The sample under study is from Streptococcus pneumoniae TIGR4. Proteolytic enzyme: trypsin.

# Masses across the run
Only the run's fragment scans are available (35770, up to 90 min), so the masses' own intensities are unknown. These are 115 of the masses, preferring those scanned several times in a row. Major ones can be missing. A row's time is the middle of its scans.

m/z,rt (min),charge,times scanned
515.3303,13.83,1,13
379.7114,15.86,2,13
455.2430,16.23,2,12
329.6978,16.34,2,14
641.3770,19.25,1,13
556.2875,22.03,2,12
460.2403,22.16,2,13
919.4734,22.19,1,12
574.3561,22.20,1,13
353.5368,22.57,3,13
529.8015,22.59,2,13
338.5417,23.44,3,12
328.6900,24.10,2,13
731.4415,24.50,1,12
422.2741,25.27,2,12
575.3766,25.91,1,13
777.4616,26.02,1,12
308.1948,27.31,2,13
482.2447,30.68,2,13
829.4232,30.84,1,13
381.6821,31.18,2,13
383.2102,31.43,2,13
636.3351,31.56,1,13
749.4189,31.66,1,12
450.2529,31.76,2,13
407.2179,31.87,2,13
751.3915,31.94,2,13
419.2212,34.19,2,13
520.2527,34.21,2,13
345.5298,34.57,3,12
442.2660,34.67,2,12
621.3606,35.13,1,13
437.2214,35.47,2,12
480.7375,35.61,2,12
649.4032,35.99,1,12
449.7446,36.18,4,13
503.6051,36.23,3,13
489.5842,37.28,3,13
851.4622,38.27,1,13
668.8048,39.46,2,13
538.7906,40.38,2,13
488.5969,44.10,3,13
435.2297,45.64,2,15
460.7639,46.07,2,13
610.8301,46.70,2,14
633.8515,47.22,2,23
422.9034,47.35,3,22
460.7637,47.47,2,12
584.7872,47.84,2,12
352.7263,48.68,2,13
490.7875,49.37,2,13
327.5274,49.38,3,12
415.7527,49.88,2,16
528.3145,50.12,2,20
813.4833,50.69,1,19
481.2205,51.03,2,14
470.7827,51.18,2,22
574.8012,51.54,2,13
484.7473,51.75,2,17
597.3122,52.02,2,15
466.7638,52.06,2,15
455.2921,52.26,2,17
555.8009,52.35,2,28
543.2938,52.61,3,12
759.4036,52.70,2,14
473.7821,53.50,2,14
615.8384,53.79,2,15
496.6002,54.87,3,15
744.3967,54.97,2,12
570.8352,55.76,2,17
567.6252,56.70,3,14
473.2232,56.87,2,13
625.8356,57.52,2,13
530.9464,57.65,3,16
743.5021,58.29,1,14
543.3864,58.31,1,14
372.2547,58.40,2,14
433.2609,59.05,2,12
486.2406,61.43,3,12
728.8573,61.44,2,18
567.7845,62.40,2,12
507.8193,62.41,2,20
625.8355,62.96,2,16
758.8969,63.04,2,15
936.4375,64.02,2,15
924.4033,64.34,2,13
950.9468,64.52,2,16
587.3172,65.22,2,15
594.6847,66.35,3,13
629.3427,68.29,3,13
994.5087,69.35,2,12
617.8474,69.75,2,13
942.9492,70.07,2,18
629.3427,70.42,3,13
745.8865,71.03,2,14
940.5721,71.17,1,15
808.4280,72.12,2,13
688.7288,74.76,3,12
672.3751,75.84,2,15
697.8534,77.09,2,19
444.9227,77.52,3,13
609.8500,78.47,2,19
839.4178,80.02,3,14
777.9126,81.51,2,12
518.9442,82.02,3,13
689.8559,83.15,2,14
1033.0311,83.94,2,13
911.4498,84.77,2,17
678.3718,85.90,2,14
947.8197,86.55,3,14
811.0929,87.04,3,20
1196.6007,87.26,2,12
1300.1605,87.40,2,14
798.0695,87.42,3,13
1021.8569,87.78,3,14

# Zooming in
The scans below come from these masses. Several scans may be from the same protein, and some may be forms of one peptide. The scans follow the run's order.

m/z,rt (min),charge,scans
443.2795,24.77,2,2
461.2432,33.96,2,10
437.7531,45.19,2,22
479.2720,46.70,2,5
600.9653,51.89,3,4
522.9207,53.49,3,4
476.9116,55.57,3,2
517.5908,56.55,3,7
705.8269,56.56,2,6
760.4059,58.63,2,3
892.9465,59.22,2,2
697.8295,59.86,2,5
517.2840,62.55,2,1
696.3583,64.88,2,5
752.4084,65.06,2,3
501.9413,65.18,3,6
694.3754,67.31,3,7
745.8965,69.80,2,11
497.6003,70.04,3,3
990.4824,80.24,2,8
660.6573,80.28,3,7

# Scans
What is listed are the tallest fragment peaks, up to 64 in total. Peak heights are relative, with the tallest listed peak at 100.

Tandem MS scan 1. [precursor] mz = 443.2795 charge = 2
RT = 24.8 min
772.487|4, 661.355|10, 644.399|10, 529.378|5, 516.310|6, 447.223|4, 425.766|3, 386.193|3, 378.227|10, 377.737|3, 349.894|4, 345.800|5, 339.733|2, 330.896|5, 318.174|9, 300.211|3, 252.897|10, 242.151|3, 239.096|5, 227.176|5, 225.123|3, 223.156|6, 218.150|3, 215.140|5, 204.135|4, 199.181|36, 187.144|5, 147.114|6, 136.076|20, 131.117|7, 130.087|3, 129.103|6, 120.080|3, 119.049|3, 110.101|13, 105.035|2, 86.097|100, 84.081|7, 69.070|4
Marked peaks: none
Top hit: unknown

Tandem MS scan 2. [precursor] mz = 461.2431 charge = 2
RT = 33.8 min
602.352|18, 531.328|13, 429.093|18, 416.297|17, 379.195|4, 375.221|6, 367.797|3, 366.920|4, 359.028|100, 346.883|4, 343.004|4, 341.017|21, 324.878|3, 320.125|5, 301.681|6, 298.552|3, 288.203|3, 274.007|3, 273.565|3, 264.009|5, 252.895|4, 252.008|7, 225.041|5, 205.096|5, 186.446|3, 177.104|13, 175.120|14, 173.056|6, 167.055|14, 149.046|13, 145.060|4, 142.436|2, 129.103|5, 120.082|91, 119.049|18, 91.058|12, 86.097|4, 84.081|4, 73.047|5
Marked peaks: imm. K-17 (84.081), imm. L/I (86.097), imm. F (120.082), a2 (145.060), b2 (173.056), y1 (175.120), y2 (288.203), y5^2 (301.681), b3 (320.125), y6^2 (375.221), y3 (416.297), y4 (531.328), y5 (602.352)
Top hit: DGFADKLR (confidence 0.99)
Source protein: PTS system, fructose specific IIABC components (SP_0877, A0A0H2UPH7)

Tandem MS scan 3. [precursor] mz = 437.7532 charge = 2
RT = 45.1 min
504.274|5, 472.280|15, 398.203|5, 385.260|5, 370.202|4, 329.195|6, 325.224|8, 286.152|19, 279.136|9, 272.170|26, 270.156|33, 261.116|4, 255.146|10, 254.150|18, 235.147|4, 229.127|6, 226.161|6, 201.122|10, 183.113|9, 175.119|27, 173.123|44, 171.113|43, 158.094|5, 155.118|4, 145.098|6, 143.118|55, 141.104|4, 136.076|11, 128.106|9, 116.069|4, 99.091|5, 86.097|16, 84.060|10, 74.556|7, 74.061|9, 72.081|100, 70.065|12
Marked peaks: imm. T (74.061), imm. L/I (86.097), a2 (143.118), y1-17 (158.094), b2 (171.113), y1 (175.119), b5 (472.280), y4 (504.274)
Top hit: LGISTDLR (confidence 0.95)
Source protein: Bacteriophage pi2 protein 35 (ERS020485_01478, A0A098APR9)

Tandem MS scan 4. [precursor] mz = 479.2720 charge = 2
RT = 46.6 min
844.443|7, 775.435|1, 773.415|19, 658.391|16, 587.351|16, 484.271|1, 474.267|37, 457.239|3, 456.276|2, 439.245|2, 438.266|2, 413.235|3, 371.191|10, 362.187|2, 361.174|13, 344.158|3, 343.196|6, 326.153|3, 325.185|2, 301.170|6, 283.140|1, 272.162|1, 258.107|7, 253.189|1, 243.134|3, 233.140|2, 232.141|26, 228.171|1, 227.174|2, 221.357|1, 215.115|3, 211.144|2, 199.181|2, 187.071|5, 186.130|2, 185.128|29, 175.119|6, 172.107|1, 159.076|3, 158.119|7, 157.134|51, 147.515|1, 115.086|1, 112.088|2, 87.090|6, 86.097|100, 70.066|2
Marked peaks: imm. L/I (86.097), imm. R-17 (112.088), a2 (157.134), internal-AD-28 (159.076), y1 (175.119), b2 (185.128), b2 M+1 (186.130), internal-AD (187.071), internal-II-28 (199.181), y2-17 (215.115), internal-II (227.174), y2 (232.141), internal-IE (243.134), internal-ADA (258.107), a3 (272.162), a4 (343.196), y3-17 (344.158), b4 (371.191), y4-17 (457.239), y4 (474.267), b5 (484.271), y5 (587.351), y6 (658.391), y7 (773.415)
Top hit: LADAIIEGR (confidence 0.99)
Source protein: Small ribosomal subunit protein uS2 (rpsB, Q97N56)

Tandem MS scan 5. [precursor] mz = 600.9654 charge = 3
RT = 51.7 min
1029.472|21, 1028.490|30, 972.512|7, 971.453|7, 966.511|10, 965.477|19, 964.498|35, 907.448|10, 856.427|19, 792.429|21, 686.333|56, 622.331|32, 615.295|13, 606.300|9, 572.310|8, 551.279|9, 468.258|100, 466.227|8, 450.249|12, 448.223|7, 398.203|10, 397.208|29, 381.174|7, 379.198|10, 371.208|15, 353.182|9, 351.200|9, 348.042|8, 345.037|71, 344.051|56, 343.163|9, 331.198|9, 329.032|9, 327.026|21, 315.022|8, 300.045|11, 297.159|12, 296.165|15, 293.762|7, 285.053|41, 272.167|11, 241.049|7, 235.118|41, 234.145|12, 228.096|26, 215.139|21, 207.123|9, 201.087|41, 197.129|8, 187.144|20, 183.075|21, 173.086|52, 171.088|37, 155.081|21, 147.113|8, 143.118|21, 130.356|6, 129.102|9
Marked peaks: y1-18 (129.102), y1 (147.113), b2-18 (183.075), b2 (201.087), y2 (234.145), b3-18 (296.165), internal-GLGD (343.163), y3 (371.208), b4-18 (397.208), y4-18 (450.249), y4 (468.258), y5 (615.295), y6-64 (622.331), y6 (686.333), y8 (856.427), y9 (971.453), y10 (1028.490)
Top hit: EALTSTGLGDGIAM[Oxidation]PHSK (confidence 0.99)
Source protein: PTS system, fructose specific IIABC components (SP_0877, A0A0H2UPH7)

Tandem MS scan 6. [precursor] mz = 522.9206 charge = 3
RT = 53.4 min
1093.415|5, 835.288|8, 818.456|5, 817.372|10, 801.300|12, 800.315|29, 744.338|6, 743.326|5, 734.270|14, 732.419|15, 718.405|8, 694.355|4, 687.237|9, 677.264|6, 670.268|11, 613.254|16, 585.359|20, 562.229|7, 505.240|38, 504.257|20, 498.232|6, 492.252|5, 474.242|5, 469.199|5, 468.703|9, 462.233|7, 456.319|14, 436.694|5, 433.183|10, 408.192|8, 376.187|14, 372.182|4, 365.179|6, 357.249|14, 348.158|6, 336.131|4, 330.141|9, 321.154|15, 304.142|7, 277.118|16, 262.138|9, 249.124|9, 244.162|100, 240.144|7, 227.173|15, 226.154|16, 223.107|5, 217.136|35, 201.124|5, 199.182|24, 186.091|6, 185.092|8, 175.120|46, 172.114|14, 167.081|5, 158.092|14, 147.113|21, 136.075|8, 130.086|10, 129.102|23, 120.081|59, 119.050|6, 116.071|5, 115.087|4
Marked peaks: imm. F (120.081), y1-18 (129.102), y1-17 (130.086), y1 (147.113), y2-18 (226.154), b2-64 (240.144), y2 (244.162), b2 (304.142), y3 (357.249), internal-FEV (376.187), b3 (433.183), y4 (456.319), b4-64 (498.232), b4 (562.229), y5 (585.359), b5-64 (613.254), b5 (677.264), y6 (732.419), b6 (734.270), b9-18 (1093.415)
Top hit: RM[Oxidation]EEDGTFEVLPK (confidence 0.99)
Source protein: Small ribosomal subunit protein uS2 (rpsB, Q97N56)

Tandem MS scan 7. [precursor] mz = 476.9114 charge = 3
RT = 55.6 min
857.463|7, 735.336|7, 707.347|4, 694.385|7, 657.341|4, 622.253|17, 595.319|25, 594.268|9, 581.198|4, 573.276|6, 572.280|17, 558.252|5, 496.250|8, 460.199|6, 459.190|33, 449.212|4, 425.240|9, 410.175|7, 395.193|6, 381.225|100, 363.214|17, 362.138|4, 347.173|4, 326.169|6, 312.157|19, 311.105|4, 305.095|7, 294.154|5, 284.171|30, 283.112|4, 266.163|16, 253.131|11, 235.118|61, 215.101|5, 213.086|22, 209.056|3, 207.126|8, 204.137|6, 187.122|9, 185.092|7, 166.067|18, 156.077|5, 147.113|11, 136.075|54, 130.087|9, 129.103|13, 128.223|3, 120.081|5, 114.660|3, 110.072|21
Marked peaks: imm. H (110.072), y1-18 (129.103), y1-17 (130.087), imm. Y (136.075), y1 (147.113), internal-PD-28 (185.092), internal-PH-28 (207.126), internal-PD (213.086), internal-DV (215.101), internal-PH (235.118), y2-18 (266.163), internal-M[Oxidation]Y-28 (283.112), y2 (284.171), internal-M[Oxidation]Y (311.105), internal-PDV (312.157), b3 (326.169), internal-DVM[Oxidation] (362.138), y3-18 (363.214), y3 (381.225), internal-VM[Oxidation]Y (410.175), b4 (425.240), internal-VDPH (449.212), internal-PDVM[Oxidation] (459.190), y4 (496.250), b5 (572.280), y5 (595.319), internal-PDVM[Oxidation]Y (622.253), y6 (694.385), a6 (707.347), b6 (735.336), y7 (857.463)
Top hit: IPDVM[Oxidation]YVVDPHK (confidence 0.99)
Source protein: Small ribosomal subunit protein uS2 (rpsB, Q97N56)

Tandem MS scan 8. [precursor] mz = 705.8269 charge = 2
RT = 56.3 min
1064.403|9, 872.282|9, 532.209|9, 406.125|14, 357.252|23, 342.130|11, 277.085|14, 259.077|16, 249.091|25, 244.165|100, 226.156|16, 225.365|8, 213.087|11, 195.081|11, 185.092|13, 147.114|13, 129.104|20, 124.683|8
Against scan 6, the neutral mass is about 156.10 Da lighter. Shared peaks include that scan's y1, y2 and y3. Moved by the same mass: scan 6's b3 to 277.085 (b2 here), b4 to 406.125 (b3 here).
Marked peaks: y1-18 (129.104), y1 (147.114), b2-64 (213.087), y2-18 (226.156), y2 (244.165), a2 (249.091), b2-18 (259.077), b2 (277.085), b3-64 (342.130), y3 (357.252), b3 (406.125)
Top hit: M[Oxidation]EEDGTFEVLPK (confidence 0.90)
Source protein: Small ribosomal subunit protein uS2 (rpsB, Q97N56)

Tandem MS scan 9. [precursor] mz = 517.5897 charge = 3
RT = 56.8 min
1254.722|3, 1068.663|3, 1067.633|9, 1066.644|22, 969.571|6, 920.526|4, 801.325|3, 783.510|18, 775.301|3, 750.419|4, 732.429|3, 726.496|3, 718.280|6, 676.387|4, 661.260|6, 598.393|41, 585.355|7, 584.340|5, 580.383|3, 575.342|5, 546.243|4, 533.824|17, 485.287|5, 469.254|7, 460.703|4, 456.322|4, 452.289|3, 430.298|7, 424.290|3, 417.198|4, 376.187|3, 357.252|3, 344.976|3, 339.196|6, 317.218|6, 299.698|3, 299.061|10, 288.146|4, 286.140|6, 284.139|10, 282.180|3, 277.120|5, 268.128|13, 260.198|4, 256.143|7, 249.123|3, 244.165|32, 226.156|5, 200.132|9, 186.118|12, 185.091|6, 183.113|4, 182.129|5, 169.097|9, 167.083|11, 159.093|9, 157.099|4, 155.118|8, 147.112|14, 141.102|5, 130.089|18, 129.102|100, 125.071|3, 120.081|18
Relative to scan 6, the neutral mass is about 15.99 Da lighter. Shared peaks include that scan's y1, y2, y3, y4, y5 and y6. Shifted by that mass: that scan's b2 to 288.146, b3 to 417.198, b4 to 546.243, b5 to 661.260, b6 to 718.280.
Marked peaks: imm. F (120.081), y1-18 (129.102), y1-17 (130.089), y1 (147.112), y2-18 (226.156), y2 (244.165), b2 (288.146), y3 (357.252), internal-FEV (376.187), b3 (417.198), y4 (456.322), b4 (546.243), y5 (585.355), b5 (661.260), b6 (718.280), y6 (732.429), b7-18 (801.325)
Top hit: RMEEDGTFEVLPK (confidence 0.99)
Source protein: Small ribosomal subunit protein uS2 (rpsB, Q97N56)
Looks chimeric with: KAPSTPWGKPALGLK/3 at m/z 517.64, with y2 (260.198), y3 (317.218), y6 (598.393), y8 (783.510), y10 (1066.644), y12 (1254.722)

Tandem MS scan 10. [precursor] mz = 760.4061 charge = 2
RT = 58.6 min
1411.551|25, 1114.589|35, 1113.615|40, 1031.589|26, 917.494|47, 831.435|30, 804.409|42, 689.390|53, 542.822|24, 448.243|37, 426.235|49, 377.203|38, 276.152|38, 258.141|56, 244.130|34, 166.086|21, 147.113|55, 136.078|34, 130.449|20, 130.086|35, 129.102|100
Marked peaks: y1-18 (129.102), y1-17 (130.086), y1 (147.113), b2 (244.130), y2-18 (258.141), y2 (276.152), y3 (377.203), b4-64 (426.235), y4 (448.243), y6 (689.390), y7 (804.409), b7 (831.435), y8 (917.494), y10-64 (1113.615)
Top hit: KDVM[Oxidation]LLDLQATEK (confidence 0.99)
Source protein: PTS system, fructose specific IIABC components (SP_0877, A0A0H2UPH7)

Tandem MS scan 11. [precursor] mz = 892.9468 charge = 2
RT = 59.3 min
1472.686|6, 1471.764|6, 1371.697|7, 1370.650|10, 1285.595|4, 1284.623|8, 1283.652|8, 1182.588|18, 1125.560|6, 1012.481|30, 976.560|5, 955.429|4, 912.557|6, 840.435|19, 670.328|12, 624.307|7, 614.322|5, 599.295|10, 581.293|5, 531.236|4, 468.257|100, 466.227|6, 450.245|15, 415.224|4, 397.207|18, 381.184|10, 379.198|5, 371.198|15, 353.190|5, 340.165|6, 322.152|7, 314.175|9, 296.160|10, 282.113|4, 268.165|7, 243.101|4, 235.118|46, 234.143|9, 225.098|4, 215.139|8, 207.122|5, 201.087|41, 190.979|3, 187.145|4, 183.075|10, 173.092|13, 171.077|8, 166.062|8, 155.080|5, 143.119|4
Relative to scan 5, this peptide measures about 16.00 Da lighter. Shared peaks include that scan's b2, y2, y3 and y4. Moved by the same mass: scan 5's y5 to 599.295, y6 to 670.328, y8 to 840.435, y10 to 1012.481.
Marked peaks: a2 (173.092), b2-18 (183.075), internal-LT-28 (187.145), b2 (201.087), internal-PH-28 (207.122), internal-LT (215.139), internal-HS (225.098), y2 (234.143), internal-PH (235.118), b3-18 (296.160), b3 (314.175), internal-PHS (322.152), y3-18 (353.190), y3 (371.198), b4-18 (397.207), b4 (415.224), y4-18 (450.245), y4 (468.257), y5-18 (581.293), y5 (599.295), y6 (670.328), y8 (840.435), y10 (1012.481), y11 (1125.560), y12 (1182.588), y13 (1283.652), y14 (1370.650)
Top hit: EALTSTGLGDGIAMPHSK (confidence 0.99)
Source protein: PTS system, fructose specific IIABC components (SP_0877, A0A0H2UPH7)

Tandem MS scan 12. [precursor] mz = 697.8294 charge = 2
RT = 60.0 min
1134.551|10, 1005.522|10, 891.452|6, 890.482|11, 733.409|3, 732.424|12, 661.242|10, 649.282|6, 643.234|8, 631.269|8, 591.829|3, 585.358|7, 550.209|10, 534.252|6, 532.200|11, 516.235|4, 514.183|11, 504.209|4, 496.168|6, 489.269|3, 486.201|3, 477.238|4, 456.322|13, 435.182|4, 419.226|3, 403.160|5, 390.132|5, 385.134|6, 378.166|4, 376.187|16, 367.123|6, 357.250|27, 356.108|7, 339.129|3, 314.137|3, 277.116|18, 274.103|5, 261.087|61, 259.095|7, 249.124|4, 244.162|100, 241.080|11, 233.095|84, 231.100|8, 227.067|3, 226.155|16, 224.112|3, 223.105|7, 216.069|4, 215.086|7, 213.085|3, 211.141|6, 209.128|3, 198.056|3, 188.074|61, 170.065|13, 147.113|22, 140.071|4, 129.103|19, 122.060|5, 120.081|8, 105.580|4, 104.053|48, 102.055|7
Relative to scan 8, the neutral mass is about 16.00 Da lighter. Shared peaks include scan 8's y1, y2 and y3. Moved by the same mass: that scan's b2 to 261.087, b3 to 390.132.
Marked peaks: imm. E (102.055), imm. M (104.053), imm. F (120.081), y1-18 (129.103), y1 (147.113), internal-LP (211.141), y2-18 (226.155), a2 (233.095), y2 (244.162), internal-TF (249.124), b2 (261.087), internal-DGT (274.103), internal-FE (277.116), y3 (357.250), internal-FEV (376.187), internal-TFE (378.166), b3 (390.132), y4 (456.322), internal-FEVL (489.269), y5 (585.358), y6 (732.424), y8 (890.482), y9 (1005.522), y10 (1134.551)
Top hit: MEEDGTFEVLPK (confidence 0.99)
Source protein: Small ribosomal subunit protein uS2 (rpsB, Q97N56)

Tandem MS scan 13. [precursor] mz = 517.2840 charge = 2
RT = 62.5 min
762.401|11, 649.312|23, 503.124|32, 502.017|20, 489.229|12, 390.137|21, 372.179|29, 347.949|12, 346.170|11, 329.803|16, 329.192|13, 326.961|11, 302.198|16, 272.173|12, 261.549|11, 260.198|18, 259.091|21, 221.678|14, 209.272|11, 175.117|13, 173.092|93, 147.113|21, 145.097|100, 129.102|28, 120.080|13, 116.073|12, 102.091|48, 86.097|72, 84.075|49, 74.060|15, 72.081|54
Marked peaks: imm. V (72.081), a1 (74.060), imm. L/I (86.097), y1-18 (129.102), a2 (145.097), y1 (147.113), b2 (173.092), internal-EE (259.091), y2 (260.198), internal-IEE (372.179), y5 (649.312), y6 (762.401)
Top hit: TAVIEEMIK (confidence 0.99)
Source protein: a variant or close relative of PTS system, fructose specific IIABC components (SP_0877, A0A0H2UPH7)

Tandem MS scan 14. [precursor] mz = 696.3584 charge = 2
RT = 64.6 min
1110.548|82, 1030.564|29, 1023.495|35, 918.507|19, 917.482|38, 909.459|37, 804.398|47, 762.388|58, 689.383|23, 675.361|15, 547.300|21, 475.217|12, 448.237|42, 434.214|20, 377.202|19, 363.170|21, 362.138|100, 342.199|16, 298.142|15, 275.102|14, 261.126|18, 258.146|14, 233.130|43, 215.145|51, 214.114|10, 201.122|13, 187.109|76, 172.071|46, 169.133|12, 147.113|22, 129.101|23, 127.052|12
Against scan 10, this peptide measures about 128.10 Da lighter. Recurring here: scan 10's y1, y3, y4, y6, y7 and y8.
Marked peaks: y1-18 (129.101), y1 (147.113), a2 (187.109), internal-M[Oxidation]L-28 (233.130), y2-18 (258.146), internal-M[Oxidation]L (261.126), internal-LLD (342.199), b3 (362.138), y3 (377.202), y4 (448.237), b4 (475.217), y6 (689.383), y7 (804.398), y8 (917.482), y9 (1030.564)
Top hit: DVM[Oxidation]LLDLQATEK (confidence 0.99)
Source protein: PTS system, fructose specific IIABC components (SP_0877, A0A0H2UPH7)

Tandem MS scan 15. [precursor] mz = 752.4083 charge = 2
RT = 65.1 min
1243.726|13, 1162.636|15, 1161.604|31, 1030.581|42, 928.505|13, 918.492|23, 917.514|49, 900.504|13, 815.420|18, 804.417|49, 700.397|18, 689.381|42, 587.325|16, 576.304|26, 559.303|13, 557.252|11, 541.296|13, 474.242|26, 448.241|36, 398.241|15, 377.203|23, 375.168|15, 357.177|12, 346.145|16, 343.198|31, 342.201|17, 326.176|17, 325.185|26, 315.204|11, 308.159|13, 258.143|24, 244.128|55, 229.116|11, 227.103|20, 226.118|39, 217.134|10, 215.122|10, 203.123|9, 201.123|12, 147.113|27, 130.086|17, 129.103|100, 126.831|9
Against scan 10, this peptide measures about 16.00 Da lighter. Shared peaks include that scan's b2, y1, y3, y4, y6 and y7.
Marked peaks: y1-18 (129.103), y1-17 (130.086), y1 (147.113), internal-LD-28 (201.123), b2-18 (226.118), b2-17 (227.103), internal-LD (229.116), b2 (244.128), y2-18 (258.143), a3 (315.204), b3-18 (325.185), b3-17 (326.176), internal-LLD (342.201), b3 (343.198), internal-DVM (346.145), internal-DLQ (357.177), y3 (377.203), y4 (448.241), b4 (474.242), y5 (576.304), b5 (587.325), y6 (689.381), b6 (700.397), y7 (804.417), b7 (815.420), b8 (928.505), y9 (1030.581), y10 (1161.604)
Top hit: KDVMLLDLQATEK (confidence 0.99)
Source protein: PTS system, fructose specific IIABC components (SP_0877, A0A0H2UPH7)

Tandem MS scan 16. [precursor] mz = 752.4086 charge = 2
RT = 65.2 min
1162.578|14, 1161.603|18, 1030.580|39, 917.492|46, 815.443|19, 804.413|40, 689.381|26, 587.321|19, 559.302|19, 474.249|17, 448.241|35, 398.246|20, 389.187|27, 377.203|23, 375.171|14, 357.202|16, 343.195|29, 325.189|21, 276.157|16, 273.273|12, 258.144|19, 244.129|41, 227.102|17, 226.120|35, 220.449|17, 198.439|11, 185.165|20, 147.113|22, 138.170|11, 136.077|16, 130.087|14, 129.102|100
The same precursor as scan 15 and at about the same time. The peaks in common include that scan's b5, y1, y3, y4, y6, y7, y9 and y10.
Marked peaks: y1-18 (129.102), y1-17 (130.087), y1 (147.113), b2-18 (226.120), b2-17 (227.102), b2 (244.129), y2-18 (258.144), y2 (276.157), b3-18 (325.189), b3 (343.195), y3 (377.203), y4 (448.241), b5 (587.321), y6 (689.381), y7 (804.413), b7 (815.443), y8 (917.492), y9 (1030.580), y10 (1161.603)
Top hit: KDVMLLDLQATEK (confidence 0.99)
Source protein: PTS system, fructose specific IIABC components (SP_0877, A0A0H2UPH7)

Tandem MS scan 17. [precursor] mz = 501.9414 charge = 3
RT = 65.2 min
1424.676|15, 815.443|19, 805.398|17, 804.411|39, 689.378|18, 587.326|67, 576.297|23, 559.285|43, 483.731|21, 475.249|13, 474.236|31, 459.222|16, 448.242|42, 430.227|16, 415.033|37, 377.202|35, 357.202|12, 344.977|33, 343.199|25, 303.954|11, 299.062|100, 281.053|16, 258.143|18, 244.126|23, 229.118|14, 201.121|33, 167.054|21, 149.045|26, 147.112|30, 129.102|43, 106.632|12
Same neutral mass as scan 16, at another charge and at about the same time. The peaks in common include that scan's b3, b5, b7, y1, y3, y4, y6 and y7.
Marked peaks: y1-18 (129.102), y1 (147.112), internal-LD-28 (201.121), internal-LD (229.118), b2 (244.126), y2-18 (258.143), b3 (343.199), y3 (377.202), y4-18 (430.227), y4 (448.242), b4 (474.236), y5 (576.297), b5 (587.326), y6 (689.378), y7 (804.411), b7 (815.443)
Top hit: KDVMLLDLQATEK (confidence 0.99)
Source protein: PTS system, fructose specific IIABC components (SP_0877, A0A0H2UPH7)

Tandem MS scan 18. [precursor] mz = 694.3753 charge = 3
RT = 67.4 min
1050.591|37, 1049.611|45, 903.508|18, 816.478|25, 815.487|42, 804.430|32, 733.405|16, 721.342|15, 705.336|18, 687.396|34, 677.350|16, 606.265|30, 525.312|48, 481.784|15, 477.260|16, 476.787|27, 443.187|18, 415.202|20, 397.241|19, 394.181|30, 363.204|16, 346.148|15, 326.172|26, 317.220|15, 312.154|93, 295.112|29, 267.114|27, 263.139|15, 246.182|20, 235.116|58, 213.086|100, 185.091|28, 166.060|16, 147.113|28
Marked peaks: y1 (147.113), y2 (246.182), y3 (317.220), b3 (326.172), internal-VMY (394.181), y8^2 (476.787), y9^2 (525.312), internal-PDVMY (606.265), internal-PDVMYV (705.336), internal-PHKEQI (733.405), y9 (1049.611)
Top hit: IPDVMYVVDPHKEQIAVK (confidence 0.90)
Source protein: Small ribosomal subunit protein uS2 (rpsB, Q97N56)

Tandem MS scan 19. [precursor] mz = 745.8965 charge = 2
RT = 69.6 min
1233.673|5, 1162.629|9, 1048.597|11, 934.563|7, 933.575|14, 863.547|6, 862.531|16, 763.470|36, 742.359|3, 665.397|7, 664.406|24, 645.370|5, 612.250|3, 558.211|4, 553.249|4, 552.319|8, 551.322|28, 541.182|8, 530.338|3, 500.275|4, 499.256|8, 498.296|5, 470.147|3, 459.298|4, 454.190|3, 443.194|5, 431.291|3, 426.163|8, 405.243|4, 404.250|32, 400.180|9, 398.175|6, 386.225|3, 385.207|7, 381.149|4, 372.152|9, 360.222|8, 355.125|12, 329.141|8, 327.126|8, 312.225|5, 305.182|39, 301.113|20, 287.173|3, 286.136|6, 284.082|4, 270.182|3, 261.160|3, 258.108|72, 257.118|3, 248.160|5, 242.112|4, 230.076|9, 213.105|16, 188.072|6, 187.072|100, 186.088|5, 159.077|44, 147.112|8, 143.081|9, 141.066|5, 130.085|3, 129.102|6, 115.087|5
Marked peaks: internal-AA-28 (115.087), y1-18 (129.102), y1-17 (130.085), internal-AA (143.081), y1 (147.112), a2 (159.077), internal-AN (186.088), b2 (187.072), internal-ND (230.076), y2 (248.160), b3 (258.108), internal-LF (261.160), internal-AVV (270.182), y3-18 (287.173), internal-AND (301.113), y3 (305.182), internal-VVL (312.225), b4 (329.141), internal-AAND (372.152), internal-DAVV (385.207), internal-NDAV (400.180), y4 (404.250), b5-17 (426.163), b5 (443.194), internal-VVLF (459.298), b6-17 (541.182), y5 (551.322), b6 (558.211), y6 (664.406), y7 (763.470), y8 (862.531), y9 (933.575), y10 (1048.597), y11 (1162.629), y12 (1233.673)
Top hit: DAAANDAVVLFVGTK (confidence 0.99)
Source protein: Small ribosomal subunit protein uS2 (rpsB, Q97N56)

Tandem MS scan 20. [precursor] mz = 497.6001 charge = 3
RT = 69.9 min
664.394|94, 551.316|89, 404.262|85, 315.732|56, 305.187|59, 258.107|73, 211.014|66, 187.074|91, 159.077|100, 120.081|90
The same neutral mass as scan 19, at another charge and at about the same time. The peaks in common include that scan's b2, b3, y3, y5 and y6.
Marked peaks: imm. F (120.081), a2 (159.077), b2 (187.074), b3 (258.107), y3 (305.187), y5 (551.316), y6 (664.394)
Top hit: DAAANDAVVLFVGTK (confidence 0.90)
Source protein: Small ribosomal subunit protein uS2 (rpsB, Q97N56)

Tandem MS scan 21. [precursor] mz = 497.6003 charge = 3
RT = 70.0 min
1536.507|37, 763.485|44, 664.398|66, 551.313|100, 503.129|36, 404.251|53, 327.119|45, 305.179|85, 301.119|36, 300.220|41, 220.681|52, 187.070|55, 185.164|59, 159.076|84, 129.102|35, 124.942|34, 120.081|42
Same precursor as scan 20 and at about the same time. Shared peaks include that scan's b2, y3, y5 and y6.
Marked peaks: imm. F (120.081), y1-18 (129.102), a2 (159.076), b2 (187.070), y3 (305.179), y4 (404.251), y5 (551.313), y6 (664.398)
Top hit: DAAANDAVVLFVGTK (confidence 0.90)
Source protein: Small ribosomal subunit protein uS2 (rpsB, Q97N56)

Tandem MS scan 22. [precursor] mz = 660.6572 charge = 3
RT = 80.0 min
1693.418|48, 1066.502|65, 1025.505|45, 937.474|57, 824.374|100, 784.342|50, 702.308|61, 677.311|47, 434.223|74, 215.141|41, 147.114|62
Marked peaks: y1 (147.114), y4 (434.223), y6 (677.311), b7 (702.308), b8-17 (784.342), y7 (824.374), y8 (937.474), b10-18 (1025.505), y9 (1066.502)
Top hit: QATSADQVIELFDQASEK (confidence 0.90)
Source protein: PTS system, fructose specific IIABC components (SP_0877, A0A0H2UPH7)

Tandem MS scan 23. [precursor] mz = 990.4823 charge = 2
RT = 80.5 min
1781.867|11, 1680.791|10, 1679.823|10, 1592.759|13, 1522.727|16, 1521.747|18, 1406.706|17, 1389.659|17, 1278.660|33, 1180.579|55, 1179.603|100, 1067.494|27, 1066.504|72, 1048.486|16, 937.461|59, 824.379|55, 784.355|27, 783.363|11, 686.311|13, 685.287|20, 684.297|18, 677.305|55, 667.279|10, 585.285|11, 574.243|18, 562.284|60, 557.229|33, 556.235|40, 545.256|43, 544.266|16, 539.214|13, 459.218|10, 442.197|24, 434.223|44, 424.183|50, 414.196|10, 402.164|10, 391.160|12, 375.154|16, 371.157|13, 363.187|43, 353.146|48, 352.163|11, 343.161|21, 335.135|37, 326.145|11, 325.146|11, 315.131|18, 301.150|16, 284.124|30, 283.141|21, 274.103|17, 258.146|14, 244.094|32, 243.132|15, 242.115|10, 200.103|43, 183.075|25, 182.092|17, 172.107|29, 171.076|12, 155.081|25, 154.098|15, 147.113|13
The same neutral mass as scan 22, in a different charge state. The peaks in common include that scan's y1, y4, y6, y7, y8 and y9.
Marked peaks: y1 (147.113), a2 (172.107), b2-18 (182.092), b2-17 (183.075), b2 (200.103), internal-IE (243.132), internal-DQ (244.094), y2-18 (258.146), internal-SAD (274.103), b3-18 (283.141), b3-17 (284.124), b3 (301.150), internal-ADQ (315.131), internal-DQV (343.161), y3 (363.187), b4-17 (371.157), internal-TSAD (375.154), internal-FDQ (391.160), internal-SADQ (402.164), internal-ADQV (414.196), y4 (434.223), b5-17 (442.197), b5 (459.218), y5-18 (544.266), y5-17 (545.256), b6-18 (556.235), b6-17 (557.229), y5 (562.284), b6 (574.243), y6 (677.305), b7-18 (684.297), b7-17 (685.287), b8-18 (783.363), b8-17 (784.355), y7 (824.379), y8 (937.461), y9-18 (1048.486), y9 (1066.504), y10 (1179.603), y11 (1278.660), y12 (1406.706), y13 (1521.747), y14 (1592.759), y15 (1679.823)
Top hit: QATSADQVIELFDQASEK (confidence 0.99)
Source protein: PTS system, fructose specific IIABC components (SP_0877, A0A0H2UPH7)

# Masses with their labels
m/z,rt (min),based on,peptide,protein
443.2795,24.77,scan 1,unassigned,-
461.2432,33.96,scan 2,DGFADKLR,"PTS system, fructose specific IIABC components (A0A0H2UPH7)"
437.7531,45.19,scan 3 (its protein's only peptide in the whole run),LGISTDLR,Bacteriophage pi2 protein 35 (A0A098APR9) (rests on one peptide)
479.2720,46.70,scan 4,LADAIIEGR,rpsB
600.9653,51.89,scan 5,EALTSTGLGDGIAM[Oxidation]PHSK,"PTS system, fructose specific IIABC components (A0A0H2UPH7)"
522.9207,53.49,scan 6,RM[Oxidation]EEDGTFEVLPK,rpsB
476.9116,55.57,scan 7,IPDVM[Oxidation]YVVDPHK,rpsB
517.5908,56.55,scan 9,RMEEDGTFEVLPK,rpsB
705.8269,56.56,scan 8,M[Oxidation]EEDGTFEVLPK,rpsB
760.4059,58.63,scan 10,KDVM[Oxidation]LLDLQATEK,"PTS system, fructose specific IIABC components (A0A0H2UPH7)"
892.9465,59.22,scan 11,EALTSTGLGDGIAMPHSK,"PTS system, fructose specific IIABC components (A0A0H2UPH7)"
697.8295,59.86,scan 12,MEEDGTFEVLPK,rpsB
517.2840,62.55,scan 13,TAVIEEMIK,"a variant or close relative of PTS system, fructose specific IIABC components (A0A0H2UPH7)"
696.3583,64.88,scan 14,DVM[Oxidation]LLDLQATEK,"PTS system, fructose specific IIABC components (A0A0H2UPH7)"
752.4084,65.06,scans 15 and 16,KDVMLLDLQATEK,"PTS system, fructose specific IIABC components (A0A0H2UPH7)"
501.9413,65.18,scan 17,KDVMLLDLQATEK,"PTS system, fructose specific IIABC components (A0A0H2UPH7)"
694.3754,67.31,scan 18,IPDVMYVVDPHKEQIAVK,rpsB
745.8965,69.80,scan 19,DAAANDAVVLFVGTK,rpsB
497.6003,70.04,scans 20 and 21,DAAANDAVVLFVGTK,rpsB
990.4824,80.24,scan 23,QATSADQVIELFDQASEK,"PTS system, fructose specific IIABC components (A0A0H2UPH7)"
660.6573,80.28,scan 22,QATSADQVIELFDQASEK,"PTS system, fructose specific IIABC components (A0A0H2UPH7)"

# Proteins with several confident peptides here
- Scans 2, 5, 10, 11, 13, 14, 15, 16, 17, 22 and 23: 6 peptides of PTS system, fructose specific IIABC components (SP_0877, A0A0H2UPH7) or of its close relatives.
- Scans 4, 6, 7, 8, 9, 12, 18, 19, 20 and 21: 6 peptides of Small ribosomal subunit protein uS2 (rpsB, Q97N56). These scans cover residues 59-73, 119-131, 157-174 and 217-225 of its 259 residues.